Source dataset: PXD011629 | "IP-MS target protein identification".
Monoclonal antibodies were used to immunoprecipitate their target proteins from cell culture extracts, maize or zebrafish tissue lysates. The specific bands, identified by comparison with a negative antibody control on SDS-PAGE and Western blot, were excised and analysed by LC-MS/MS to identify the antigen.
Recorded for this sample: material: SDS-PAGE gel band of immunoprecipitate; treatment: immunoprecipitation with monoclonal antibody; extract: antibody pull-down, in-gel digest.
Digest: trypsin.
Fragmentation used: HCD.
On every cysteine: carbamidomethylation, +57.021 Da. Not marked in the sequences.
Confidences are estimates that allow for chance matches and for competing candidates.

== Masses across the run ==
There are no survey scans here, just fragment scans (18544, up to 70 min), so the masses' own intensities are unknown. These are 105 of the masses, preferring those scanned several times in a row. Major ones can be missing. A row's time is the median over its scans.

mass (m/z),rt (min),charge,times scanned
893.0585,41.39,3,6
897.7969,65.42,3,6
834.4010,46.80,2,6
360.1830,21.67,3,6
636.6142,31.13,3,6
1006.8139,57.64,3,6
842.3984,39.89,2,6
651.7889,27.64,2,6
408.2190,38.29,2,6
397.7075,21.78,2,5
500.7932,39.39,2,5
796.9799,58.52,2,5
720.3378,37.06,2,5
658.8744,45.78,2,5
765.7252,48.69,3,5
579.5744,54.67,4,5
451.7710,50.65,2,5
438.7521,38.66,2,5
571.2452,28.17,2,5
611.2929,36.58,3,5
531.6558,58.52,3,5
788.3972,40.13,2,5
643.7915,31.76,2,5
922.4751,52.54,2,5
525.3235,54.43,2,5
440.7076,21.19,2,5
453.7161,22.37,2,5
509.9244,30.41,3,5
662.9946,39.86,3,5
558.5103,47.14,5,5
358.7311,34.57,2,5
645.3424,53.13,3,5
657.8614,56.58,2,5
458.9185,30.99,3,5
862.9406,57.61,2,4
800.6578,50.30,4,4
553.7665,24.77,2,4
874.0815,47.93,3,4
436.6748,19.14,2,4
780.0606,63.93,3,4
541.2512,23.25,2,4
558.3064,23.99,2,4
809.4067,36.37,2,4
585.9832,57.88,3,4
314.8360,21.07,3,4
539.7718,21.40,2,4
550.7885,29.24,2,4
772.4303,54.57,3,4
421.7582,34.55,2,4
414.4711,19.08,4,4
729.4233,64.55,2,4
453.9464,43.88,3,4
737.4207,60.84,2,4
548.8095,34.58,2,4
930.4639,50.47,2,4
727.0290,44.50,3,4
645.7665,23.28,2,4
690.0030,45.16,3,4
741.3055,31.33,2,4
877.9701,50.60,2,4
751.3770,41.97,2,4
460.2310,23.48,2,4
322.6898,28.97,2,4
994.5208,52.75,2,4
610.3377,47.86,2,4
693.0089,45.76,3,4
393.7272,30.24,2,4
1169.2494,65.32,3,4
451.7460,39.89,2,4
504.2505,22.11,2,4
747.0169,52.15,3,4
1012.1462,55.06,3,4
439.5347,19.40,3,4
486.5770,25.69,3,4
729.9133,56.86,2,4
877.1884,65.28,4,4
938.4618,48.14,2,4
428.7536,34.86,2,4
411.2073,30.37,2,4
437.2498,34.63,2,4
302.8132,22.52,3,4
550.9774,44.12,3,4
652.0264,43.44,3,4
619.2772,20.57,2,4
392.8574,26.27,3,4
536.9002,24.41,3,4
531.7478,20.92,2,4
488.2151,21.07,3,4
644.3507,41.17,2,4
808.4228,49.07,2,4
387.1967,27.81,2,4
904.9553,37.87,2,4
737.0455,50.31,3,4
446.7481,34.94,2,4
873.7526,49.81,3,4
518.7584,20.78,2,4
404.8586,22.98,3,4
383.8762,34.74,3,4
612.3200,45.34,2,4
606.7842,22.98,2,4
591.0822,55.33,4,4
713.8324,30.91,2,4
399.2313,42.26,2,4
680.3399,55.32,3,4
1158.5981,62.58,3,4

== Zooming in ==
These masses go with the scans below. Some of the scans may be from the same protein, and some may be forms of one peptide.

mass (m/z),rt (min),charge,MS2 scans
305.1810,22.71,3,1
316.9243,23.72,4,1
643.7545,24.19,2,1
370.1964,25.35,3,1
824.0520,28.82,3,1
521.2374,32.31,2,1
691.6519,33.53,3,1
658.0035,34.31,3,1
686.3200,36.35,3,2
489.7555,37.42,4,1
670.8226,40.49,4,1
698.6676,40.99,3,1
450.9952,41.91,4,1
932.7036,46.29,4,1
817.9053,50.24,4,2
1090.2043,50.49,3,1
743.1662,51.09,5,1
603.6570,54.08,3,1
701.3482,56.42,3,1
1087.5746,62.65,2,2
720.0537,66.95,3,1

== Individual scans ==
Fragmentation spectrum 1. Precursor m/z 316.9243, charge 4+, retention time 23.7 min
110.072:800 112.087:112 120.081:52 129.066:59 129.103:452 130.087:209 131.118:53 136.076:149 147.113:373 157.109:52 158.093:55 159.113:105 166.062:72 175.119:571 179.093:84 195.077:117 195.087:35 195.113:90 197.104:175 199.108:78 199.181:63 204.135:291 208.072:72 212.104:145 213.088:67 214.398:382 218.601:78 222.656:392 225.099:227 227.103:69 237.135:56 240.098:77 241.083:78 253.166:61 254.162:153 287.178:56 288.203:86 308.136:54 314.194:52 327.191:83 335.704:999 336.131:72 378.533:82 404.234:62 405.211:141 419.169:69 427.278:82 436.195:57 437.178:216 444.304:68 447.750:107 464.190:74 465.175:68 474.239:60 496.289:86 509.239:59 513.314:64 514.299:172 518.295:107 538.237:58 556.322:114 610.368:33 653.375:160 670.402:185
Interpretation: IQESHPELRR
P(correct): 99%
From: Sideroflexin-1 (SFXN1, Q9H9B4, Homo sapiens)
Peak assignments:
110.072 800 Imm-H
112.087 112 Imm-R-NH3
120.081 52 unknown
129.066 59 unknown
129.103 452 unknown
130.087 209 unknown
131.118 53 unknown
136.076 149 unknown
147.113 373 unknown
157.109 52 y1-H2O
158.093 55 y1-NH3
159.113 105 unknown
166.062 72 unknown
175.119 571 y1
179.093 84 unknown
195.077 117 unknown
195.087 35 unknown
195.113 90 unknown
197.104 175 int. SH-CO
199.108 78 int. PE-CO
199.181 63 unknown
204.135 291 unknown
208.072 72 unknown
212.104 145 unknown
213.088 67 unknown
214.398 382 unknown
218.601 78 unknown
222.656 392 y3²⁺
225.099 227 int. SH
227.103 69 int. PE
237.135 56 unknown
240.098 77 unknown
241.083 78 unknown
253.166 61 unknown
254.162 153 unknown
287.178 56 y4²⁺
288.203 86 unknown
308.136 54 unknown
314.194 52 y2-NH3
327.191 83 y5-NH3²⁺
335.704 999 y5²⁺
336.131 72 unknown
378.533 82 unknown
404.234 62 y6²⁺
405.211 141 unknown
419.169 69 unknown
427.278 82 y3-NH3
436.195 57 unknown
437.178 216 unknown
444.304 68 y3
447.750 107 y7²⁺
464.190 74 unknown
465.175 68 unknown
474.239 60 unknown
496.289 86 int. PELR
509.239 59 unknown
513.314 64 unknown
514.299 172 unknown
518.295 107 unknown
538.237 58 unknown
556.322 114 y4-NH3
610.368 33 unknown
653.375 160 y5-NH3
670.402 185 y5

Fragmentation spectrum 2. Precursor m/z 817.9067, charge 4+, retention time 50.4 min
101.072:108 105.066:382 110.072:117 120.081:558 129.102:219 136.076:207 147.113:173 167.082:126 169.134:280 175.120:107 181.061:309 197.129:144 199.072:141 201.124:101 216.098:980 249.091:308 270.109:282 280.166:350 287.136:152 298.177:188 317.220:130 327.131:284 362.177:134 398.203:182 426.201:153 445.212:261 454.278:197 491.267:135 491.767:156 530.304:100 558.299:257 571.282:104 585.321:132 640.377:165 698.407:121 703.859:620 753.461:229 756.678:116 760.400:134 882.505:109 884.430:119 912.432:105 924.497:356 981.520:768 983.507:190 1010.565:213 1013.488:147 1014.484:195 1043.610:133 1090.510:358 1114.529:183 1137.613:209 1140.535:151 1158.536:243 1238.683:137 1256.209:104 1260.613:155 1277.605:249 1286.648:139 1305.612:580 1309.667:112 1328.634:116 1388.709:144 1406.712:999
Interpretation: SQAEDVRVEGSFPVTM[Oxidation]LPGDGVGPELMHAVK
P(correct): 99%
From: Isocitrate dehydrogenase [NAD] subunit beta, mitochondrial (IDH3B, O43837, Homo sapiens)
Peak assignments:
101.072 108 Imm-Q
105.066 382 unknown
110.072 117 Imm-H
120.081 558 Imm-F
129.102 219 y1-H2O
136.076 207 unknown
147.113 173 y1
167.082 126 unknown
169.134 280 int. PV-CO
175.120 107 unknown
181.061 309 unknown
197.129 144 int. PV
199.072 141 b2-NH3
201.124 101 int. VT
216.098 980 b2
249.091 308 int. TM[Oxidation]
270.109 282 b3-NH3
280.166 350 int. PVT-H2O
287.136 152 b3
298.177 188 int. PVT
317.220 130 y3
327.131 284 int. PGDG
362.177 134 int. TM[Oxidation]L
398.203 182 unknown
426.201 153 int. PGDGV
445.212 261 int. PVTM[Oxidation]
454.278 197 y4
491.267 135 y9²⁺
491.767 156 y9²⁺ M+1
530.304 100 unknown
558.299 257 int. PVTM[Oxidation]L
571.282 104 unknown
585.321 132 y5
640.377 165 unknown
698.407 121 y6
703.859 620 y14²⁺
753.461 229 unknown
756.678 116 unknown
760.400 134 y15²⁺
882.505 109 unknown
884.430 119 y17²⁺
912.432 105 unknown
924.497 356 y8
981.520 768 y9
983.507 190 unknown
1010.565 213 unknown
1013.488 147 unknown
1014.484 195 b9
1043.610 133 unknown
1090.510 358 unknown
1114.529 183 unknown
1137.613 209 y11
1140.535 151 b11-H2O
1158.536 243 b11
1238.683 137 unknown
1256.209 104 unknown
1260.613 155 unknown
1277.605 249 b25-NH3²⁺
1286.648 139 unknown
1305.612 580 b12
1309.667 112 y13
1328.634 116 unknown
1388.709 144 y14-H2O
1406.712 999 y14
Apparently also in the isolation window: RIQEIIEQLDVTTSEYEKEK/3 at m/z 817.76, with b5 (640.377) | b6 (753.461) | b7 (882.505) | y7 (912.432) | b8 (1010.565) | y9 (1114.529) | b10 (1238.683)

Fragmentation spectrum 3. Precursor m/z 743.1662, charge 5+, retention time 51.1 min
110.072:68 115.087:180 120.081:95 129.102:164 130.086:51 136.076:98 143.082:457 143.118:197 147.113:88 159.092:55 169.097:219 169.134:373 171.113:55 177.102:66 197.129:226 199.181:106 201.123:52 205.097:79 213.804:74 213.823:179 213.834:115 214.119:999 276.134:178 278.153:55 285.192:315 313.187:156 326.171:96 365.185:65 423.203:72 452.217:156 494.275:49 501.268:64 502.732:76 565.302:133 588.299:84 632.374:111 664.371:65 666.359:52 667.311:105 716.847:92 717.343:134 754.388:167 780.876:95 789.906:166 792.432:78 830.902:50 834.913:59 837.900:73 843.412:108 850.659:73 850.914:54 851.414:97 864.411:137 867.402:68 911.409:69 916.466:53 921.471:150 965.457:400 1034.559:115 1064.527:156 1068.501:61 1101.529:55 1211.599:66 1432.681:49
Interpretation: AAAVPVEFQEHHLSEVQNM[Oxidation]ASEEKLEQVLSSMK
P(correct): 99%
From: Isocitrate dehydrogenase [NAD] subunit beta, mitochondrial (IDH3B, O43837, Homo sapiens)
Peak assignments:
110.072 68 Imm-H
115.087 180 a2
120.081 95 Imm-F
129.102 164 y1-H2O
130.086 51 y1-NH3
136.076 98 unknown
143.082 457 b2
143.118 197 int. AV-CO
147.113 88 y1
159.092 55 unknown
169.097 219 unknown
169.134 373 int. VP-CO
171.113 55 int. AV
177.102 66 unknown
197.129 226 int. VP
199.181 106 unknown
201.123 52 int. LS
205.097 79 unknown
213.804 74 unknown
213.823 179 unknown
213.834 115 unknown
214.119 999 b3
276.134 178 int. FQ
278.153 55 y2
285.192 315 a4
313.187 156 b4
326.171 96 int. PVE
365.185 65 y3
423.203 72 unknown
452.217 156 y4
494.275 49 unknown
501.268 64 unknown
502.732 76 unknown
565.302 133 y5
588.299 84 unknown
632.374 111 unknown
664.371 65 y6
666.359 52 unknown
667.311 105 unknown
716.847 92 unknown
717.343 134 unknown
754.388 167 y13²⁺
780.876 95 unknown
789.906 166 y14²⁺
792.432 78 y7
830.902 50 unknown
834.913 59 unknown
837.900 73 unknown
843.412 108 unknown
850.659 73 unknown
850.914 54 unknown
851.414 97 unknown
864.411 137 unknown
867.402 68 unknown
911.409 69 unknown
916.466 53 unknown
921.471 150 y8
965.457 400 unknown
1034.559 115 y9
1064.527 156 unknown
1068.501 61 y27³⁺
1101.529 55 y28³⁺
1211.599 66 unknown
1432.681 49 unknown

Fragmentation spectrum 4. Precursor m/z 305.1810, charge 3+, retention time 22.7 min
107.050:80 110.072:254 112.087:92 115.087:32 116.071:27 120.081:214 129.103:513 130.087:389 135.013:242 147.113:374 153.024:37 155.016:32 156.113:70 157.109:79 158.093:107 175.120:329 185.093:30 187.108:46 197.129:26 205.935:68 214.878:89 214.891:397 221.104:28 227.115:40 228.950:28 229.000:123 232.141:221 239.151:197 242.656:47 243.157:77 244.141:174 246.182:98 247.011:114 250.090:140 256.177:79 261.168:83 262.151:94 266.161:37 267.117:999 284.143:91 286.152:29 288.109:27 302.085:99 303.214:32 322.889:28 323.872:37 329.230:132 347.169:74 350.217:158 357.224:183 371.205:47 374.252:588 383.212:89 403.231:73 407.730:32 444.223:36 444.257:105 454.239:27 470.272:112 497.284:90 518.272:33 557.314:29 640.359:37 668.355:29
Interpretation: KKGPCPVK
P(correct): 20%
Other candidates: ERERPVK (prob. 10%)
The fragments do not clearly separate these candidates.
From: Zinc-finger domain of monoamine-oxidase A repressor R1 protein (LOC100501915, C4J6Y8, Zea mays), if the peptide is right
Peak assignments (first sequence):
107.050 80 unknown
110.072 254 unknown
112.087 92 unknown
115.087 32 unknown
116.071 27 unknown
120.081 214 unknown
129.103 513 b2²⁺
130.087 389 y1-NH3
135.013 242 unknown
147.113 374 y1
153.024 37 unknown
155.016 32 unknown
156.113 70 unknown
157.109 79 unknown
158.093 107 unknown
175.120 329 unknown
185.093 30 unknown
187.108 46 unknown
197.129 26 unknown
205.935 68 unknown
214.878 89 unknown
214.891 397 unknown
221.104 28 unknown
227.115 40 unknown
228.950 28 unknown
229.000 123 unknown
232.141 221 unknown
239.151 197 unknown
242.656 47 unknown
243.157 77 unknown
244.141 174 unknown
246.182 98 y2
247.011 114 unknown
250.090 140 unknown
256.177 79 unknown
261.168 83 unknown
262.151 94 unknown
266.161 37 unknown
267.117 999 unknown
284.143 91 unknown
286.152 29 b5²⁺
288.109 27 unknown
302.085 99 unknown
303.214 32 unknown
322.889 28 unknown
323.872 37 unknown
329.230 132 unknown
347.169 74 unknown
350.217 158 unknown
357.224 183 unknown
371.205 47 unknown
374.252 588 unknown
383.212 89 unknown
403.231 73 unknown
407.730 32 unknown
444.223 36 unknown
444.257 105 unknown
454.239 27 unknown
470.272 112 unknown
497.284 90 unknown
518.272 33 unknown
557.314 29 unknown
640.359 37 a6
668.355 29 b6

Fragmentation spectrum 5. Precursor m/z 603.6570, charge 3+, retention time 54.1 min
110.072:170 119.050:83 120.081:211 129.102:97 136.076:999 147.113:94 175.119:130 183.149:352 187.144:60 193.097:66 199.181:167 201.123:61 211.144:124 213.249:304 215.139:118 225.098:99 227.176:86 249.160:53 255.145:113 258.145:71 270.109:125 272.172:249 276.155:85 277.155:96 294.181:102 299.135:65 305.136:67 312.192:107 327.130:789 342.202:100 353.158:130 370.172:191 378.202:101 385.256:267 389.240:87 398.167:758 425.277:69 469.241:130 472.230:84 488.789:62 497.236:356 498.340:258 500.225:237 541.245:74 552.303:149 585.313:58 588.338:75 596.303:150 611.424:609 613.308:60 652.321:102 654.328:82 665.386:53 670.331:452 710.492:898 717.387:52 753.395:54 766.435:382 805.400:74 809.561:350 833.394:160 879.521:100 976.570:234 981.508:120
Interpretation: HSQFIGYPITLYIEK
P(correct): 35%
Other candidates: HSQFIGYPITLYLEK (prob. 30%); HSQFLGYPITLYLEK (prob. 30%)
Mass alone cannot separate the I and L versions.
From: Heat shock protein HSP 90-beta (HSP90AB1, P08238, Homo sapiens) (or a close relative)
Peak assignments (first sequence):
110.072 170 Imm-H
119.050 83 unknown
120.081 211 Imm-F
129.102 97 y1-H2O
136.076 999 Imm-Y
147.113 94 y1
175.119 130 unknown
183.149 352 unknown
187.144 60 unknown
193.097 66 unknown
199.181 167 unknown
201.123 61 unknown
211.144 124 unknown
213.249 304 unknown
215.139 118 unknown
225.098 99 b2
227.176 86 unknown
249.160 53 unknown
255.145 113 unknown
258.145 71 y2-H2O
270.109 125 unknown
272.172 249 unknown
276.155 85 y2
277.155 96 unknown
294.181 102 int. PIT-H2O
299.135 65 unknown
305.136 67 unknown
312.192 107 int. PIT
327.130 789 unknown
342.202 100 unknown
353.158 130 b3
370.172 191 unknown
378.202 101 int. TLY
385.256 267 unknown
389.240 87 y3
398.167 758 unknown
425.277 69 int. PITL
469.241 130 unknown
472.230 84 a4
488.789 62 y8²⁺
497.236 356 unknown
498.340 258 unknown
500.225 237 b4
541.245 74 unknown
552.303 149 y4
585.313 58 a5
588.338 75 int. PITLY
596.303 150 unknown
611.424 609 unknown
613.308 60 b5
652.321 102 b6-H2O
654.328 82 unknown
665.386 53 y5
670.331 452 b6
710.492 898 unknown
717.387 52 unknown
753.395 54 unknown
766.435 382 y6
805.400 74 a7
809.561 350 unknown
833.394 160 b7
879.521 100 y7
976.570 234 y8
981.508 120 unknown

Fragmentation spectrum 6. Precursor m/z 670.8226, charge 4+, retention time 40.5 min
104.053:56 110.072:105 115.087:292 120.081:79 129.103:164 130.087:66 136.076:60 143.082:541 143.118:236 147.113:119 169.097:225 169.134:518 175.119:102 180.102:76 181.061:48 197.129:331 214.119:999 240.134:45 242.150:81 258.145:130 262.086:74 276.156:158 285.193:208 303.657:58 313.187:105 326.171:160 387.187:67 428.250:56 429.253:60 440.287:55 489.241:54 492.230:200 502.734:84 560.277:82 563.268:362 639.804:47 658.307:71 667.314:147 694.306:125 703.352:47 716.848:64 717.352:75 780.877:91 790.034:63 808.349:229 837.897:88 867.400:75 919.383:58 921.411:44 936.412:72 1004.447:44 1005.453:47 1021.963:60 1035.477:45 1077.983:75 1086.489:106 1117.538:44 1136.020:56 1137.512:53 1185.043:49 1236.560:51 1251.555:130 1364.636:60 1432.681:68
Relative to scan 3, the neutral mass is about 1031.53 Da lighter. The peaks in common include scan 3's b2, b3, b4 and y1.
Interpretation: AAAVPVEFQEHHLSEVQNMASEEK
P(correct): 99%
From: Isocitrate dehydrogenase [NAD] subunit beta, mitochondrial (IDH3B, O43837, Homo sapiens)
Peak assignments:
104.053 56 Imm-M
110.072 105 Imm-H
115.087 292 a2
120.081 79 Imm-F
129.103 164 y1-H2O
130.087 66 y1-NH3
136.076 60 unknown
143.082 541 b2
143.118 236 unknown
147.113 119 y1
169.097 225 unknown
169.134 518 int. VP-CO
175.119 102 unknown
180.102 76 unknown
181.061 48 unknown
197.129 331 int. VP
214.119 999 b3
240.134 45 unknown
242.150 81 int. AAV
258.145 130 y2-H2O
262.086 74 unknown
276.156 158 y2
285.193 208 a4
303.657 58 unknown
313.187 105 b4
326.171 160 int. PVE
387.187 67 y3-H2O
428.250 56 unknown
429.253 60 unknown
440.287 55 unknown
489.241 54 unknown
492.230 200 y4
502.734 84 unknown
560.277 82 unknown
563.268 362 y5
639.804 47 unknown
658.307 71 unknown
667.314 147 unknown
694.306 125 y6
703.352 47 unknown
716.848 64 unknown
717.352 75 unknown
780.877 91 unknown
790.034 63 y20³⁺
808.349 229 y7
837.897 88 unknown
867.400 75 unknown
919.383 58 y8-NH3
921.411 44 unknown
936.412 72 y8
1004.447 44 unknown
1005.453 47 unknown
1021.963 60 y17²⁺
1035.477 45 y9
1077.983 75 y18-NH3²⁺
1086.489 106 y18²⁺
1117.538 44 unknown
1136.020 56 y19²⁺
1137.512 53 unknown
1185.043 49 unknown
1236.560 51 unknown
1251.555 130 y11
1364.636 60 y12
1432.681 68 unknown

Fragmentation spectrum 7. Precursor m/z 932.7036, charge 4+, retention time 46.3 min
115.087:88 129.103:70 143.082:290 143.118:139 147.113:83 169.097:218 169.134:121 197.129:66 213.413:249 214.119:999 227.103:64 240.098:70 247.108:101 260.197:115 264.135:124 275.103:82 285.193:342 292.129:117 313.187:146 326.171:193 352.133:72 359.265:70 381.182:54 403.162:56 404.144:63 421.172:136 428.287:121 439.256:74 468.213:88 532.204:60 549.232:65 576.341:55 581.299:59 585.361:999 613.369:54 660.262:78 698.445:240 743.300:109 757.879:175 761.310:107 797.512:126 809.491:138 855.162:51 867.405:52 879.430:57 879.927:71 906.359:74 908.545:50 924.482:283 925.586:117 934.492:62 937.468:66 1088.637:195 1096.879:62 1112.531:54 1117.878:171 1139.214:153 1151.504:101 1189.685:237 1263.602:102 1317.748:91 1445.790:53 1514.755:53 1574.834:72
Against scan 3, this peptide measures about 15.99 Da heavier. The peaks in common include that scan's b2, b3, b4 and y1. Moved by the same mass: scan 3's y3 to 381.182, y4 to 468.213, y5 to 581.299, y8 to 937.468.
Interpretation: AAAVPVEFQEHHLSEVQNM[Oxidation]ASEEKLEQVLSSM[Oxidation]K
P(correct): 90%
From: Isocitrate dehydrogenase [NAD] subunit beta, mitochondrial (IDH3B, O43837, Homo sapiens)
Peak assignments:
115.087 88 a2
129.103 70 y1-H2O
143.082 290 b2
143.118 139 unknown
147.113 83 y1
169.097 218 unknown
169.134 121 unknown
197.129 66 unknown
213.413 249 unknown
214.119 999 b3
227.103 64 unknown
240.098 70 unknown
247.108 101 unknown
260.197 115 unknown
264.135 124 unknown
275.103 82 unknown
285.193 342 a4
292.129 117 unknown
313.187 146 b4
326.171 193 int. PVE
352.133 72 unknown
359.265 70 unknown
381.182 54 y3
403.162 56 unknown
404.144 63 unknown
421.172 136 unknown
428.287 121 unknown
439.256 74 unknown
468.213 88 y4
532.204 60 unknown
549.232 65 unknown
576.341 55 unknown
581.299 59 y5
585.361 999 unknown
613.369 54 unknown
660.262 78 unknown
698.445 240 unknown
743.300 109 unknown
757.879 175 unknown
761.310 107 unknown
797.512 126 unknown
809.491 138 unknown
855.162 51 unknown
867.405 52 unknown
879.430 57 y30⁴⁺
879.927 71 unknown
906.359 74 unknown
908.545 50 unknown
924.482 283 unknown
925.586 117 unknown
934.492 62 unknown
937.468 66 y8
1088.637 195 unknown
1096.879 62 unknown
1112.531 54 unknown
1117.878 171 unknown
1139.214 153 y29³⁺
1151.504 101 unknown
1189.685 237 unknown
1263.602 102 unknown
1317.748 91 unknown
1445.790 53 unknown
1514.755 53 unknown
1574.834 72 unknown

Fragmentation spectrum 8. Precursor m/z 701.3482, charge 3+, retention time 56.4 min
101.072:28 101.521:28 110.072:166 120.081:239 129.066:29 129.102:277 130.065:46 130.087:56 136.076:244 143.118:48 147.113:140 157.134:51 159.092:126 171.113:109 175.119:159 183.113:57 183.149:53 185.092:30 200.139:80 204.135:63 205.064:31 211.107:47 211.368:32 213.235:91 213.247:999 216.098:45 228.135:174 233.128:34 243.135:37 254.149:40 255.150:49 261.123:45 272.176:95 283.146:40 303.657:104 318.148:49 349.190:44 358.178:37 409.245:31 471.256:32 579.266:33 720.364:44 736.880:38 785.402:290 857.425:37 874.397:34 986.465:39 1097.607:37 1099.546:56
Interpretation: LGM[Oxidation]TNPPYILEHLEEMAK
P(correct): 99%
From: Threonylcarbamoyladenosine tRNA methylthiotransferase (CDKAL1, Q5VV42, Homo sapiens)
Peak assignments:
101.072 28 unknown
101.521 28 unknown
110.072 166 Imm-H
120.081 239 unknown
129.066 29 unknown
129.102 277 y1-H2O
130.065 46 unknown
130.087 56 y1-NH3
136.076 244 Imm-Y
143.118 48 a2
147.113 140 y1
157.134 51 unknown
159.092 126 unknown
171.113 109 b2
175.119 159 unknown
183.113 57 unknown
183.149 53 unknown
185.092 30 unknown
200.139 80 y2-H2O
204.135 63 unknown
205.064 31 unknown
211.107 47 unknown
211.368 32 unknown
213.235 91 unknown
213.247 999 unknown
216.098 45 unknown
228.135 174 unknown
233.128 34 unknown
243.135 37 unknown
254.149 40 b3-CH4SO
255.150 49 unknown
261.123 45 unknown
272.176 95 unknown
283.146 40 unknown
303.657 104 unknown
318.148 49 b3
349.190 44 y3
358.178 37 int. PPY
409.245 31 unknown
471.256 32 unknown
579.266 33 unknown
720.364 44 y6
736.880 38 y12²⁺
785.402 290 y13²⁺
857.425 37 y7
874.397 34 unknown
986.465 39 y8
1097.607 37 unknown
1099.546 56 y9

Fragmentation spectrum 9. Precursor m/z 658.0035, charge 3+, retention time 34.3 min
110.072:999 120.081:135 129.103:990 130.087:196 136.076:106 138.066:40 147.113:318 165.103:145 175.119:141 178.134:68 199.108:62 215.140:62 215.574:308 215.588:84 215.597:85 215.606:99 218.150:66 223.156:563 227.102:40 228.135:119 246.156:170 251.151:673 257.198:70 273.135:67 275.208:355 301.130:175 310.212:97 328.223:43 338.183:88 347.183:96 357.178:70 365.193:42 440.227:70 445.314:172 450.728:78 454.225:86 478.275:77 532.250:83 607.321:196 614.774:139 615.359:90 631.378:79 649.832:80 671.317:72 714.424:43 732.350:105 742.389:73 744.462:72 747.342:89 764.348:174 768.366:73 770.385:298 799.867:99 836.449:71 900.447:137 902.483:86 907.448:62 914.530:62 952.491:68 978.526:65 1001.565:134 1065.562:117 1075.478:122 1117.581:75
Interpretation: HLNLEYHSSM[Oxidation]IADAVKK
P(correct): 99%
From: Isocitrate dehydrogenase [NAD] subunit beta, mitochondrial (IDH3B, O43837, Homo sapiens)
Peak assignments:
110.072 999 Imm-H
120.081 135 unknown
129.103 990 y1-H2O
130.087 196 y1-NH3
136.076 106 Imm-Y
138.066 40 unknown
147.113 318 y1
165.103 145 unknown
175.119 141 unknown
178.134 68 unknown
199.108 62 unknown
215.140 62 unknown
215.574 308 unknown
215.588 84 unknown
215.597 85 unknown
215.606 99 unknown
218.150 66 unknown
223.156 563 a2
227.102 40 unknown
228.135 119 int. LN
246.156 170 unknown
251.151 673 b2
257.198 70 y2-H2O
273.135 67 int. YH-CO
275.208 355 y2
301.130 175 int. YH
310.212 97 unknown
328.223 43 unknown
338.183 88 unknown
347.183 96 b3-H2O
357.178 70 int. NLE
365.193 42 b3
440.227 70 unknown
445.314 172 y4
450.728 78 unknown
454.225 86 b7²⁺
478.275 77 b4
532.250 83 b9-H2O²⁺
607.321 196 b5
614.774 139 b10²⁺
615.359 90 unknown
631.378 79 y6
649.832 80 unknown
671.317 72 b11²⁺
714.424 43 unknown
732.350 105 unknown
742.389 73 a6
744.462 72 y7
747.342 89 unknown
764.348 174 b13²⁺
768.366 73 unknown
770.385 298 b6
799.867 99 b14²⁺
836.449 71 unknown
900.447 137 unknown
902.483 86 unknown
907.448 62 b7
914.530 62 y9-CH4SO
952.491 68 unknown
978.526 65 y9
1001.565 134 y10-CH4SO
1065.562 117 y10
1075.478 122 unknown
1117.581 75 unknown

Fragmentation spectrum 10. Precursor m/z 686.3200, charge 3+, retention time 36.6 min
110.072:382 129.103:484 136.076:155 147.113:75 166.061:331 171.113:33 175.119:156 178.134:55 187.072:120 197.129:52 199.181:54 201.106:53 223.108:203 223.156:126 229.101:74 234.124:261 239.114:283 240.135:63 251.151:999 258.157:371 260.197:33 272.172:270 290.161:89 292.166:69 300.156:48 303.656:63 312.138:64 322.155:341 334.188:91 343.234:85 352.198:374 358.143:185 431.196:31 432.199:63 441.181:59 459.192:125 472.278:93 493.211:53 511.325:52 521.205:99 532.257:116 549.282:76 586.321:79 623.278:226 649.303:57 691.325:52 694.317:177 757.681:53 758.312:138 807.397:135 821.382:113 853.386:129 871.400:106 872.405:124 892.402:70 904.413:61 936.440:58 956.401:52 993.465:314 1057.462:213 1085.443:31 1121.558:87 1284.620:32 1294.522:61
Interpretation: IHTPMEYKGELASYDM[Oxidation]R
P(correct): 99%
From: Isocitrate dehydrogenase [NAD] subunit beta, mitochondrial (IDH3B, O43837, Homo sapiens)
Peak assignments:
110.072 382 Imm-H
129.103 484 unknown
136.076 155 Imm-Y
147.113 75 unknown
166.061 331 unknown
171.113 33 unknown
175.119 156 y1
178.134 55 unknown
187.072 120 unknown
197.129 52 unknown
199.181 54 unknown
201.106 53 unknown
223.108 203 unknown
223.156 126 a2
229.101 74 unknown
234.124 261 unknown
239.114 283 unknown
240.135 63 unknown
251.151 999 b2
258.157 371 y2-CH4SO
260.197 33 unknown
272.172 270 unknown
290.161 89 unknown
292.166 69 unknown
300.156 48 int. GEL
303.656 63 unknown
312.138 64 unknown
322.155 341 y2
334.188 91 b3-H2O
343.234 85 unknown
352.198 374 b3
358.143 185 int. PME
431.196 31 unknown
432.199 63 unknown
441.181 59 unknown
459.192 125 int. TPME
472.278 93 unknown
493.211 53 unknown
511.325 52 unknown
521.205 99 int. PMEY
532.257 116 unknown
549.282 76 unknown
586.321 79 unknown
623.278 226 y5-CH4SO
649.303 57 int. PMEYK
691.325 52 b6-H2O
694.317 177 y6-CH4SO
757.681 53 unknown
758.312 138 y6
807.397 135 y7-CH4SO
821.382 113 y14-CH4SO²⁺
853.386 129 y14²⁺
871.400 106 y7
872.405 124 b7
892.402 70 unknown
904.413 61 unknown
936.440 58 y8-CH4SO
956.401 52 unknown
993.465 314 y9-CH4SO
1057.462 213 y9
1085.443 31 unknown
1121.558 87 y10-CH4SO
1284.620 32 y11-CH4SO
1294.522 61 unknown

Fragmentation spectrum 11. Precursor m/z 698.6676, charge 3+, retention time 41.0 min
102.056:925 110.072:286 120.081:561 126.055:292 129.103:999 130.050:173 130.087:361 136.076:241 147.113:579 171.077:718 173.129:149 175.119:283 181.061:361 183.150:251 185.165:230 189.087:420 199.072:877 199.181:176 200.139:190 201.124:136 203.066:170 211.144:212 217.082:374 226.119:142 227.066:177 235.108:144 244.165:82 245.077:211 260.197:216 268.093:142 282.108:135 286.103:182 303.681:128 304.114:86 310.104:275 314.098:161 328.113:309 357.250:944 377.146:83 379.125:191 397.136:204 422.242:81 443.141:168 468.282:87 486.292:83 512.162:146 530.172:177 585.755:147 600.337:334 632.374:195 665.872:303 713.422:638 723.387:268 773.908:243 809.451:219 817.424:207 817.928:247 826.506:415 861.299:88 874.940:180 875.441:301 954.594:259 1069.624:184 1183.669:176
Interpretation: ESEDSTDFNDKILNEPLK
P(correct): 99%
From: Small ribosomal subunit protein uS2m (MRPS2, Q9Y399, Homo sapiens)
Peak assignments:
102.056 925 a1
110.072 286 unknown
120.081 561 Imm-F
126.055 292 unknown
129.103 999 y1-H2O
130.050 173 unknown
130.087 361 y1-NH3
136.076 241 unknown
147.113 579 y1
171.077 718 unknown
173.129 149 unknown
175.119 283 unknown
181.061 361 unknown
183.150 251 int. PL-CO
185.165 230 unknown
189.087 420 a2
199.072 877 b2-H2O
199.181 176 unknown
200.139 190 unknown
201.124 136 unknown
203.066 170 int. DS
211.144 212 int. PL
217.082 374 b2
226.119 142 unknown
227.066 177 int. ED-H2O
235.108 144 unknown
244.165 82 unknown
245.077 211 int. ED
260.197 216 y2
268.093 142 unknown
282.108 135 unknown
286.103 182 int. DST-H2O
303.681 128 unknown
304.114 86 int. DST
310.104 275 unknown
314.098 161 unknown
328.113 309 b3-H2O
357.250 944 y3
377.146 83 int. DFN
379.125 191 unknown
397.136 204 unknown
422.242 81 unknown
443.141 168 b4-H2O
468.282 87 y4-H2O
486.292 83 y4
512.162 146 unknown
530.172 177 b5-H2O
585.755 147 unknown
600.337 334 y5
632.374 195 unknown
665.872 303 y11²⁺
713.422 638 y6
723.387 268 y12²⁺
773.908 243 y13²⁺
809.451 219 unknown
817.424 207 y14²⁺
817.928 247 y14²⁺ M+1
826.506 415 y7
861.299 88 unknown
874.940 180 y15²⁺
875.441 301 y15²⁺ M+1
954.594 259 y8
1069.624 184 y9
1183.669 176 y10

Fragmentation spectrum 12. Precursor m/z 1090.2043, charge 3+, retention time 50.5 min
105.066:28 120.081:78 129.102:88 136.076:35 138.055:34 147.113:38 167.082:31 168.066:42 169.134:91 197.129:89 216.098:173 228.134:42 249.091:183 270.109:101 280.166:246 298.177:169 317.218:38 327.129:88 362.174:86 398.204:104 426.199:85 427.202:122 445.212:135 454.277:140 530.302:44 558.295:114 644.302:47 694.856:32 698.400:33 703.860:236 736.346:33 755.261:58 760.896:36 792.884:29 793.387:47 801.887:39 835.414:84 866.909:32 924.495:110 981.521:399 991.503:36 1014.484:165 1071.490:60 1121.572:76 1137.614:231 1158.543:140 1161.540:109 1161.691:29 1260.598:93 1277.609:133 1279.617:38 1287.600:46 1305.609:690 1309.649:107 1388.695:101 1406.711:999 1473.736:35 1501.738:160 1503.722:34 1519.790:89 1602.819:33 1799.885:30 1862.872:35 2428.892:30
Same neutral mass as scan 2, at another charge and at about the same time. The peaks in common include scan 2's y4, y6, y8, y9, y11, y13, y14 and y14²⁺.
Interpretation: SQAEDVRVEGSFPVTM[Oxidation]LPGDGVGPELMHAVK
P(correct): 99%
From: Isocitrate dehydrogenase [NAD] subunit beta, mitochondrial (IDH3B, O43837, Homo sapiens)
Peak assignments:
105.066 28 unknown
120.081 78 Imm-F
129.102 88 y1-H2O
136.076 35 unknown
138.055 34 unknown
147.113 38 y1
167.082 31 unknown
168.066 42 unknown
169.134 91 int. PV-CO
197.129 89 int. PV
216.098 173 b2
228.134 42 unknown
249.091 183 int. TM[Oxidation]
270.109 101 b3-NH3
280.166 246 int. PVT-H2O
298.177 169 int. PVT
317.218 38 y3
327.129 88 int. PGDG
362.174 86 int. TM[Oxidation]L
398.204 104 unknown
426.199 85 int. PGDGV
427.202 122 unknown
445.212 135 int. PVTM[Oxidation]
454.277 140 y4
530.302 44 unknown
558.295 114 int. PVTM[Oxidation]L
644.302 47 b12-H2O²⁺
694.856 32 y14-H2O²⁺
698.400 33 y6
703.860 236 y14²⁺
736.346 33 unknown
755.261 58 unknown
760.896 36 unknown
792.884 29 b15-H2O²⁺
793.387 47 b15-NH3²⁺
801.887 39 b15²⁺
835.414 84 unknown
866.909 32 unknown
924.495 110 y8
981.521 399 y9
991.503 36 unknown
1014.484 165 b9
1071.490 60 b10
1121.572 76 unknown
1137.614 231 y11
1158.543 140 b11
1161.540 109 unknown
1161.691 29 unknown
1260.598 93 unknown
1277.609 133 b25-NH3²⁺
1279.617 38 unknown
1287.600 46 b12-H2O
1305.609 690 b12
1309.649 107 y13
1388.695 101 y14-H2O
1406.711 999 y14
1473.736 35 a14
1501.738 160 b14
1503.722 34 b29-NH3²⁺
1519.790 89 y15
1602.819 33 unknown
1799.885 30 unknown
1862.872 35 b17
2428.892 30 unknown

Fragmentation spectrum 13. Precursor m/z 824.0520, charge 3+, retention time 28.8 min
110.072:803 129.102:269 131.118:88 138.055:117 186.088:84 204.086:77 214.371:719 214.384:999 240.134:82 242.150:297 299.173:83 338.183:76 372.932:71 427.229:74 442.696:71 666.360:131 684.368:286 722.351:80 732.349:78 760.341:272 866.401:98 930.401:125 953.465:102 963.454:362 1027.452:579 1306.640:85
Interpretation: LQGQKEPGDQGPAHPPGADM[Oxidation]SHSL
P(correct): 90%
From: Small ribosomal subunit protein uS2m (MRPS2, Q9Y399, Homo sapiens)
Peak assignments:
110.072 803 Imm-H
129.102 269 unknown
131.118 88 unknown
138.055 117 unknown
186.088 84 int. QG
204.086 77 unknown
214.371 719 unknown
214.384 999 unknown
240.134 82 unknown
242.150 297 b2
299.173 83 b3
338.183 76 y3-H2O
372.932 71 unknown
427.229 74 b4
442.696 71 unknown
666.360 131 b6-H2O
684.368 286 b6
722.351 80 b14²⁺
732.349 78 unknown
760.341 272 unknown
866.401 98 y9-CH4SO
930.401 125 y9
953.465 102 b9
963.454 362 y10-CH4SO
1027.452 579 y10
1306.640 85 b13

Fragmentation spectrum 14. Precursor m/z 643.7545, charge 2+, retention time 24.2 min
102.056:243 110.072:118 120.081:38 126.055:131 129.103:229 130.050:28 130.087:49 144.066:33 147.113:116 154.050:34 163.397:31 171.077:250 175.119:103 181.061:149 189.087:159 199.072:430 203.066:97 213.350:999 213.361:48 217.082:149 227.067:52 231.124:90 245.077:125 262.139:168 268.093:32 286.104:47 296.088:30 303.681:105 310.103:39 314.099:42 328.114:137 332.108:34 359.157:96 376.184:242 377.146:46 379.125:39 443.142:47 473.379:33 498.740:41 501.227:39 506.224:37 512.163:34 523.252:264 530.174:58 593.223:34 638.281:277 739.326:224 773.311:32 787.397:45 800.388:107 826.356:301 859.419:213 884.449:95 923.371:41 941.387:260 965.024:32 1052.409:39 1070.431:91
Compared with scan 11, this peptide measures about 807.49 Da lighter. Recurring here: scan 11's b2 and y1. Shifted by that mass: that scan's y9 to 262.139 (y2 here), y10 to 376.184 (y3 here).
Interpretation: ESEDSTDFNDK
P(correct): 99%
From: Small ribosomal subunit protein uS2m (MRPS2, Q9Y399, Homo sapiens)
Peak assignments:
102.056 243 a1
110.072 118 unknown
120.081 38 Imm-F
126.055 131 unknown
129.103 229 y1-H2O
130.050 28 unknown
130.087 49 y1-NH3
144.066 33 unknown
147.113 116 y1
154.050 34 unknown
163.397 31 unknown
171.077 250 unknown
175.119 103 unknown
181.061 149 unknown
189.087 159 a2
199.072 430 b2-H2O
203.066 97 int. DS
213.350 999 unknown
213.361 48 unknown
217.082 149 b2
227.067 52 int. ED-H2O
231.124 90 unknown
245.077 125 int. ED
262.139 168 y2
268.093 32 unknown
286.104 47 unknown
296.088 30 unknown
303.681 105 unknown
310.103 39 unknown
314.099 42 int. SED-H2O
328.114 137 b3-H2O
332.108 34 int. SED
359.157 96 y3-NH3
376.184 242 y3
377.146 46 int. DFN
379.125 39 unknown
443.142 47 b4-H2O
473.379 33 unknown
498.740 41 unknown
501.227 39 unknown
506.224 37 y4-NH3
512.163 34 unknown
523.252 264 y4
530.174 58 b5-H2O
593.223 34 unknown
638.281 277 y5
739.326 224 y6
773.311 32 unknown
787.397 45 unknown
800.388 107 unknown
826.356 301 y7
859.419 213 unknown
884.449 95 unknown
923.371 41 y8-H2O
941.387 260 y8
965.024 32 unknown
1052.409 39 y9-H2O
1070.431 91 y9

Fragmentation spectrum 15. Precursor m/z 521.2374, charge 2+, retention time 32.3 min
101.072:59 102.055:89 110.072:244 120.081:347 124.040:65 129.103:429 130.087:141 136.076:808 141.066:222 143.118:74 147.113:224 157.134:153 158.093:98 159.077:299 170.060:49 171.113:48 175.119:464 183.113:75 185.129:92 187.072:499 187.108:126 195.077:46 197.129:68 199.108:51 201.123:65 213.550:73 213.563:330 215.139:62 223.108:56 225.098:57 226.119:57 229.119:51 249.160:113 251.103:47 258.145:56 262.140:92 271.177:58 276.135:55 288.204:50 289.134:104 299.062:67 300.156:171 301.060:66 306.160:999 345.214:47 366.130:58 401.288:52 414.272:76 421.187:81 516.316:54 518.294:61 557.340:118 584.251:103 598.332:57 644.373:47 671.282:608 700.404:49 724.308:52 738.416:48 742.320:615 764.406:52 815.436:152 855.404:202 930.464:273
Interpretation: GELASYDMR
P(correct): 99%
From: Isocitrate dehydrogenase [NAD] subunit beta, mitochondrial (IDH3B, O43837, Homo sapiens)
Peak assignments:
101.072 59 unknown
102.055 89 Imm-E
110.072 244 unknown
120.081 347 unknown
124.040 65 unknown
129.103 429 unknown
130.087 141 unknown
136.076 808 Imm-Y
141.066 222 unknown
143.118 74 unknown
147.113 224 unknown
157.134 153 int. LA-CO
158.093 98 y1-NH3
159.077 299 a2
170.060 49 unknown
171.113 48 unknown
175.119 464 y1
183.113 75 unknown
185.129 92 int. LA
187.072 499 b2
187.108 126 unknown
195.077 46 unknown
197.129 68 unknown
199.108 51 unknown
201.123 65 unknown
213.550 73 unknown
213.563 330 unknown
215.139 62 unknown
223.108 56 int. SY-CO
225.098 57 unknown
226.119 57 unknown
229.119 51 unknown
249.160 113 unknown
251.103 47 int. SY
258.145 56 unknown
262.140 92 unknown
271.177 58 unknown
276.135 55 unknown
288.204 50 unknown
289.134 104 y2-NH3
299.062 67 unknown
300.156 171 b3
301.060 66 unknown
306.160 999 y2
345.214 47 unknown
366.130 58 int. SYD
401.288 52 unknown
414.272 76 unknown
421.187 81 y3
516.316 54 unknown
518.294 61 unknown
557.340 118 unknown
584.251 103 y4
598.332 57 unknown
644.373 47 unknown
671.282 608 y5
700.404 49 unknown
724.308 52 y6-H2O
738.416 48 unknown
742.320 615 y6
764.406 52 unknown
815.436 152 unknown
855.404 202 y7
930.464 273 unknown

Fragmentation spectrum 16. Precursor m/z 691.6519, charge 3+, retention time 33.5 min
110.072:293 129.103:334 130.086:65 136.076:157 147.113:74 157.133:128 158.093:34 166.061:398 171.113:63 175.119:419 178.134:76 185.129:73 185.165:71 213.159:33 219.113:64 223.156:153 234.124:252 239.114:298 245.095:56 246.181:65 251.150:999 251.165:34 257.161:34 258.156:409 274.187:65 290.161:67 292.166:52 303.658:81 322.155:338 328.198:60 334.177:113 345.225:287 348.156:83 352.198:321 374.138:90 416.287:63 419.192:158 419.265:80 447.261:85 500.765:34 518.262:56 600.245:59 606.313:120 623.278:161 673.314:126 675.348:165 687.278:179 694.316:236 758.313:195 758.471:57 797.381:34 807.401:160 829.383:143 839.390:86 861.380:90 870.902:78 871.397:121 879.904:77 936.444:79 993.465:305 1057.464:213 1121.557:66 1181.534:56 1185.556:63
Against scan 10, this peptide measures about 16.00 Da heavier. The peaks in common include scan 10's b2, b3, y1, y2, y6, y7 and y9. Moved by the same mass, divided by the ion's charge: that scan's y14²⁺ to 861.380.
Interpretation: IHTPM[Oxidation]EYKGELASYDM[Oxidation]R
P(correct): 99%
From: Isocitrate dehydrogenase [NAD] subunit beta, mitochondrial (IDH3B, O43837, Homo sapiens)
Peak assignments:
110.072 293 Imm-H
129.103 334 unknown
130.086 65 unknown
136.076 157 Imm-Y
147.113 74 unknown
157.133 128 unknown
158.093 34 y1-NH3
166.061 398 unknown
171.113 63 unknown
175.119 419 y1
178.134 76 unknown
185.129 73 unknown
185.165 71 unknown
213.159 33 unknown
219.113 64 unknown
223.156 153 a2
234.124 252 unknown
239.114 298 unknown
245.095 56 unknown
246.181 65 unknown
251.150 999 b2
251.165 34 unknown
257.161 34 unknown
258.156 409 y2-CH4SO
274.187 65 unknown
290.161 67 unknown
292.166 52 unknown
303.658 81 unknown
322.155 338 y2
328.198 60 unknown
334.177 113 unknown
345.225 287 unknown
348.156 83 unknown
352.198 321 b3
374.138 90 int. PM[Oxidation]E
416.287 63 unknown
419.192 158 unknown
419.265 80 unknown
447.261 85 unknown
500.765 34 unknown
518.262 56 unknown
600.245 59 y4
606.313 120 unknown
623.278 161 y5-CH4SO
673.314 126 unknown
675.348 165 unknown
687.278 179 y5
694.316 236 y6-CH4SO
758.313 195 y6
758.471 57 unknown
797.381 34 unknown
807.401 160 y7-CH4SO
829.383 143 y14-CH4SO²⁺
839.390 86 unknown
861.380 90 y14²⁺
870.902 78 unknown
871.397 121 y7
879.904 77 unknown
936.444 79 y8-CH4SO
993.465 305 y9-CH4SO
1057.464 213 y9
1121.557 66 y10-CH4SO
1181.534 56 unknown
1185.556 63 y10

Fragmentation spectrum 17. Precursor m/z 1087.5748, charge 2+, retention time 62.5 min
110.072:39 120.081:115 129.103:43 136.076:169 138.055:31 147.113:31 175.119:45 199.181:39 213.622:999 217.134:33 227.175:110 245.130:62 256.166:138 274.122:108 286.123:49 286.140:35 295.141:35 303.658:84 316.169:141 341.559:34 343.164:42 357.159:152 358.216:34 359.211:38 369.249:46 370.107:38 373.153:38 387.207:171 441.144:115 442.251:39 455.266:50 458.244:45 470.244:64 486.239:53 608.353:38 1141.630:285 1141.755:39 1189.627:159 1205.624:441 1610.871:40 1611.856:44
Interpretation: ILMAAPGMAIPPFIM[Oxidation]NTLEK
P(correct): 55%
Other candidates: ILMAAPGM[Oxidation]AIPPFIMNTLEK (prob. 5%)
Localization is not certain.
From: Sideroflexin-1 (SFXN1, Q9H9B4, Homo sapiens), if the peptide is right
Peak assignments (first sequence):
110.072 39 unknown
120.081 115 Imm-F
129.103 43 y1-H2O
136.076 169 unknown
138.055 31 unknown
147.113 31 y1
175.119 45 unknown
199.181 39 a2
213.622 999 unknown
217.134 33 unknown
227.175 110 b2
245.130 62 unknown
256.166 138 unknown
274.122 108 unknown
286.123 49 unknown
286.140 35 unknown
295.141 35 unknown
303.658 84 unknown
316.169 141 unknown
341.559 34 unknown
343.164 42 unknown
357.159 152 unknown
358.216 34 b3
359.211 38 unknown
369.249 46 unknown
370.107 38 unknown
373.153 38 unknown
387.207 171 unknown
441.144 115 unknown
442.251 39 unknown
455.266 50 unknown
458.244 45 unknown
470.244 64 unknown
486.239 53 unknown
608.353 38 unknown
1141.630 285 y10-CH4SO
1141.755 39 unknown
1189.627 159 unknown
1205.624 441 y10
1610.871 40 y15-CH4SO
1611.856 44 unknown

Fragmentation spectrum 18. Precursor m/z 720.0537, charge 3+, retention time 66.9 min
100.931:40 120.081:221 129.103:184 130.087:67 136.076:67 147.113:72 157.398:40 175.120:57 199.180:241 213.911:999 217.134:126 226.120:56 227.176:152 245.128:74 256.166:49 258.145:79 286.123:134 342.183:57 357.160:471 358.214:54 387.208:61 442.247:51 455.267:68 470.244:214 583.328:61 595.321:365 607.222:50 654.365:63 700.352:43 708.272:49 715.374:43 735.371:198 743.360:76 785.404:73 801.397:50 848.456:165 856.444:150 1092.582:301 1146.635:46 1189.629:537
Interpretation: ILMAAPGMAIPPFIMNTLEK
P(correct): 99%
From: Sideroflexin-1 (SFXN1, Q9H9B4, Homo sapiens)
Peak assignments:
100.931 40 unknown
120.081 221 Imm-F
129.103 184 y1-H2O
130.087 67 y1-NH3
136.076 67 unknown
147.113 72 y1
157.398 40 unknown
175.120 57 unknown
199.180 241 a2
213.911 999 unknown
217.134 126 int. PF-CO
226.120 56 int. APG
227.176 152 b2
245.128 74 int. PF
256.166 49 unknown
258.145 79 y2-H2O
286.123 134 int. PGM
342.183 57 int. PPF
357.160 471 int. APGM
358.214 54 b3
387.208 61 int. LMAA
442.247 51 unknown
455.267 68 int. IPPF
470.244 214 int. PGMAI
583.328 61 unknown
595.321 365 y10²⁺
607.222 50 unknown
654.365 63 b7
700.352 43 int. PPFIMN
708.272 49 unknown
715.374 43 unknown
735.371 198 y6
743.360 76 unknown
785.404 73 b8
801.397 50 unknown
848.456 165 y7
856.444 150 b9
1092.582 301 y9
1146.635 46 unknown
1189.629 537 y10

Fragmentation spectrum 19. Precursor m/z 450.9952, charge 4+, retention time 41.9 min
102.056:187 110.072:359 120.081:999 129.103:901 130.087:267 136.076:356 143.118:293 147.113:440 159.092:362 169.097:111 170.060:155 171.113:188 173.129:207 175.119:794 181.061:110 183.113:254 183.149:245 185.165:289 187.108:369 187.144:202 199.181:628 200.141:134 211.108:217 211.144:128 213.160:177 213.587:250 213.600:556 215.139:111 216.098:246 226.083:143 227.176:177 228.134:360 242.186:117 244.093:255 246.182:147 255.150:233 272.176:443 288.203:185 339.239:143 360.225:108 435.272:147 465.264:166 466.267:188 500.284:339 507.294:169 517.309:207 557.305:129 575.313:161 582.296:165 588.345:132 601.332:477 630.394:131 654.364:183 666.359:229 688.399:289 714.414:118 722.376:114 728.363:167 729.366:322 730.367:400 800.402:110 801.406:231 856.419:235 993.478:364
Interpretation: ILNEPLKHSDFFNVK
P(correct): 99%
From: Small ribosomal subunit protein uS2m (MRPS2, Q9Y399, Homo sapiens)
Peak assignments:
102.056 187 Imm-E
110.072 359 Imm-H
120.081 999 Imm-F
129.103 901 y1-H2O
130.087 267 y1-NH3
136.076 356 unknown
143.118 293 unknown
147.113 440 y1
159.092 362 unknown
169.097 111 unknown
170.060 155 unknown
171.113 188 unknown
173.129 207 unknown
175.119 794 unknown
181.061 110 unknown
183.113 254 unknown
183.149 245 unknown
185.165 289 unknown
187.108 369 unknown
187.144 202 unknown
199.181 628 a2
200.141 134 unknown
211.108 217 unknown
211.144 128 unknown
213.160 177 unknown
213.587 250 unknown
213.600 556 unknown
215.139 111 unknown
216.098 246 unknown
226.083 143 unknown
227.176 177 b2
228.134 360 unknown
242.186 117 unknown
244.093 255 unknown
246.182 147 y2
255.150 233 unknown
272.176 443 unknown
288.203 185 unknown
339.239 143 int. PLK
360.225 108 y3
435.272 147 unknown
465.264 166 unknown
466.267 188 unknown
500.284 339 unknown
507.294 169 y4
517.309 207 unknown
557.305 129 unknown
575.313 161 unknown
582.296 165 unknown
588.345 132 unknown
601.332 477 unknown
630.394 131 unknown
654.364 183 y5
666.359 229 y11²⁺
688.399 289 unknown
714.414 118 unknown
722.376 114 unknown
728.363 167 unknown
729.366 322 unknown
730.367 400 unknown
800.402 110 unknown
801.406 231 unknown
856.419 235 y7
993.478 364 y8

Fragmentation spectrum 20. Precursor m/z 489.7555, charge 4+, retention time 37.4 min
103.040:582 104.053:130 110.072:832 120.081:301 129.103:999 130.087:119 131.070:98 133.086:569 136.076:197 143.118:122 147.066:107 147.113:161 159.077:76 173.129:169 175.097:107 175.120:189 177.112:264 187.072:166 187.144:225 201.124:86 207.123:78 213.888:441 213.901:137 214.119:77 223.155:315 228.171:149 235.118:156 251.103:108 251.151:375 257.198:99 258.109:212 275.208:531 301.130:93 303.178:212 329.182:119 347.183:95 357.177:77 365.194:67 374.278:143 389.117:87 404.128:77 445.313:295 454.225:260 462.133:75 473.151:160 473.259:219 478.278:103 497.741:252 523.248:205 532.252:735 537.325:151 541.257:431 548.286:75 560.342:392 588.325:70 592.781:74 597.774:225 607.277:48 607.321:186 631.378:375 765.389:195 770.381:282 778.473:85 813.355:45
Relative to scan 9, the neutral mass is about 16.00 Da lighter. The peaks in common include scan 9's b4, b5, b6, b7²⁺, y1, y2, y4 and y6.
Interpretation: HLNLEYHSSMIADAVKK
P(correct): 99%
From: Isocitrate dehydrogenase [NAD] subunit beta, mitochondrial (IDH3B, O43837, Homo sapiens)
Peak assignments:
103.040 582 unknown
104.053 130 Imm-M
110.072 832 Imm-H
120.081 301 unknown
129.103 999 y1-H2O
130.087 119 y1-NH3
131.070 98 unknown
133.086 569 unknown
136.076 197 Imm-Y
143.118 122 unknown
147.066 107 unknown
147.113 161 y1
159.077 76 int. AD-CO
173.129 169 unknown
175.097 107 unknown
175.120 189 unknown
177.112 264 unknown
187.072 166 int. AD
187.144 225 unknown
201.124 86 unknown
207.123 78 unknown
213.888 441 unknown
213.901 137 unknown
214.119 77 unknown
223.155 315 a2
228.171 149 int. VK
235.118 156 unknown
251.103 108 unknown
251.151 375 b2
257.198 99 y2-H2O
258.109 212 int. ADA
275.208 531 y2
301.130 93 int. YH
303.178 212 unknown
329.182 119 unknown
347.183 95 b3-H2O
357.177 77 int. NLE
365.194 67 b3
374.278 143 y3
389.117 87 unknown
404.128 77 unknown
445.313 295 y4
454.225 260 b7²⁺
462.133 75 unknown
473.151 160 unknown
473.259 219 y9-NH3²⁺
478.278 103 b4
497.741 252 b8²⁺
523.248 205 unknown
532.252 735 b9-H2O²⁺
537.325 151 unknown
541.257 431 b9²⁺
548.286 75 unknown
560.342 392 y5
588.325 70 unknown
592.781 74 unknown
597.774 225 b10-H2O²⁺
607.277 48 unknown
607.321 186 b5
631.378 375 y6
765.389 195 unknown
770.381 282 b6
778.473 85 unknown
813.355 45 unknown

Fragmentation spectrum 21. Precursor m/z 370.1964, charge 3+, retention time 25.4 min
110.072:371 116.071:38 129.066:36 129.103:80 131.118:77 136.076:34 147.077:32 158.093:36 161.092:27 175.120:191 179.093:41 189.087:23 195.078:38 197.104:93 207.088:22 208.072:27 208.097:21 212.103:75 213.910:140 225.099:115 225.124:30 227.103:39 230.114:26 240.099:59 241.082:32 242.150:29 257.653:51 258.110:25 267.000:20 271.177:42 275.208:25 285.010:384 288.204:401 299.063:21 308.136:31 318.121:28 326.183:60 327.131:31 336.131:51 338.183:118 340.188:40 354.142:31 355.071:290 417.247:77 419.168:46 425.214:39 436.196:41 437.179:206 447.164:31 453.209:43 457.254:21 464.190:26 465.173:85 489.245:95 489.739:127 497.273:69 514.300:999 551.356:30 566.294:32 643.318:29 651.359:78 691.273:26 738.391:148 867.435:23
Against scan 1, the neutral mass is about 156.10 Da lighter. Recurring here: scan 1's y1. Moved by the same mass, divided by the ion's charge: that scan's y3 to 288.204 (y2 here), y5 to 514.300 (y4 here), y5²⁺ to 257.653 (y4²⁺ here), y6²⁺ to 326.183 (y5²⁺ here).
Interpretation: IQESHPELR
P(correct): 99%
From: Sideroflexin-1 (SFXN1, Q9H9B4, Homo sapiens)
Peak assignments:
110.072 371 Imm-H
116.071 38 unknown
129.066 36 unknown
129.103 80 unknown
131.118 77 unknown
136.076 34 unknown
147.077 32 unknown
158.093 36 y1-NH3
161.092 27 unknown
175.120 191 y1
179.093 41 unknown
189.087 23 unknown
195.078 38 unknown
197.104 93 int. SH-CO
207.088 22 int. SH-H2O
208.072 27 unknown
208.097 21 unknown
212.103 75 unknown
213.910 140 unknown
225.099 115 int. SH
225.124 30 b2-NH3
227.103 39 int. PE
230.114 26 int. QE-CO
240.099 59 int. QE-H2O
241.082 32 unknown
242.150 29 b2
257.653 51 y4²⁺
258.110 25 int. QE
267.000 20 unknown
271.177 42 y2-NH3
275.208 25 unknown
285.010 384 unknown
288.204 401 y2
299.063 21 unknown
308.136 31 unknown
318.121 28 unknown
326.183 60 y5²⁺
327.131 31 unknown
336.131 51 int. ESH-H2O
338.183 118 unknown
340.188 40 int. PEL
354.142 31 int. ESH
355.071 290 unknown
417.247 77 y3
419.168 46 unknown
425.214 39 y7-H2O²⁺
436.196 41 unknown
437.179 206 unknown
447.164 31 unknown
453.209 43 unknown
457.254 21 unknown
464.190 26 unknown
465.173 85 unknown
489.245 95 y8-H2O²⁺
489.739 127 y8-NH3²⁺
497.273 69 y4-NH3
514.300 999 y4
551.356 30 unknown
566.294 32 unknown
643.318 29 unknown
651.359 78 y5
691.273 26 unknown
738.391 148 y6
867.435 23 y7

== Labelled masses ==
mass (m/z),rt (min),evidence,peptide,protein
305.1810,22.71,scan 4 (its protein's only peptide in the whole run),KKGPCPVK (only a guess),"Zinc-finger domain of monoamine-oxidase A repressor R1 protein (C4J6Y8), if the peptide is right (rests on one peptide)"
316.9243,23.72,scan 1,IQESHPELRR,SFXN1
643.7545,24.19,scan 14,ESEDSTDFNDK,MRPS2
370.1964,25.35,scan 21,IQESHPELR,SFXN1
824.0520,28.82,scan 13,LQGQKEPGDQGPAHPPGADM[Oxidation]SHSL,MRPS2
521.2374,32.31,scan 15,GELASYDMR,IDH3B
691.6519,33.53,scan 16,IHTPM[Oxidation]EYKGELASYDM[Oxidation]R,IDH3B
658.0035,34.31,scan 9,HLNLEYHSSM[Oxidation]IADAVKK,IDH3B
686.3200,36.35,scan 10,IHTPMEYKGELASYDM[Oxidation]R,IDH3B
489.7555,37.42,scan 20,HLNLEYHSSMIADAVKK,IDH3B
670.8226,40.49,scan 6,AAAVPVEFQEHHLSEVQNMASEEK,IDH3B
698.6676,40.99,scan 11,ESEDSTDFNDKILNEPLK,MRPS2
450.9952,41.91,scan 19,ILNEPLKHSDFFNVK,MRPS2
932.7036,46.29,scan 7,AAAVPVEFQEHHLSEVQNM[Oxidation]ASEEKLEQVLSSM[Oxidation]K,IDH3B
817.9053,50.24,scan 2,SQAEDVRVEGSFPVTM[Oxidation]LPGDGVGPELMHAVK,IDH3B
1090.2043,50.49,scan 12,SQAEDVRVEGSFPVTM[Oxidation]LPGDGVGPELMHAVK,IDH3B
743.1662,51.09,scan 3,AAAVPVEFQEHHLSEVQNM[Oxidation]ASEEKLEQVLSSMK,IDH3B
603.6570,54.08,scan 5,HSQFIGYPITLYIEK (I or L uncertain),HSP90AB1 (or a close relative)
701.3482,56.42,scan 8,LGM[Oxidation]TNPPYILEHLEEMAK,CDKAL1
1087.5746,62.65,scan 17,ILMAAPGMAIPPFIM[Oxidation]NTLEK (uncertain),"SFXN1, if the peptide is right"
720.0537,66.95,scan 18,ILMAAPGMAIPPFIMNTLEK,SFXN1

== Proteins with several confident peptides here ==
- Scans 1, 18 and 21: 3 peptides of Sideroflexin-1 (SFXN1, Q9H9B4, Homo sapiens). These scans cover residues 234-253 and 306-315 of its 322 residues. Scan 17 may belong here too.
- Scans 2, 3, 6, 7, 9, 10, 12, 15, 16 and 20: 6 peptides of Isocitrate dehydrogenase [NAD] subunit beta, mitochondrial (IDH3B, O43837, Homo sapiens). These scans cover residues 38-68, 73-105, 115-131 and 335-351 of its 385 residues.
- Scans 11, 13, 14 and 19: 4 peptides of Small ribosomal subunit protein uS2m (MRPS2, Q9Y399, Homo sapiens). These scans cover residues 51-76 and 273-296 of its 296 residues.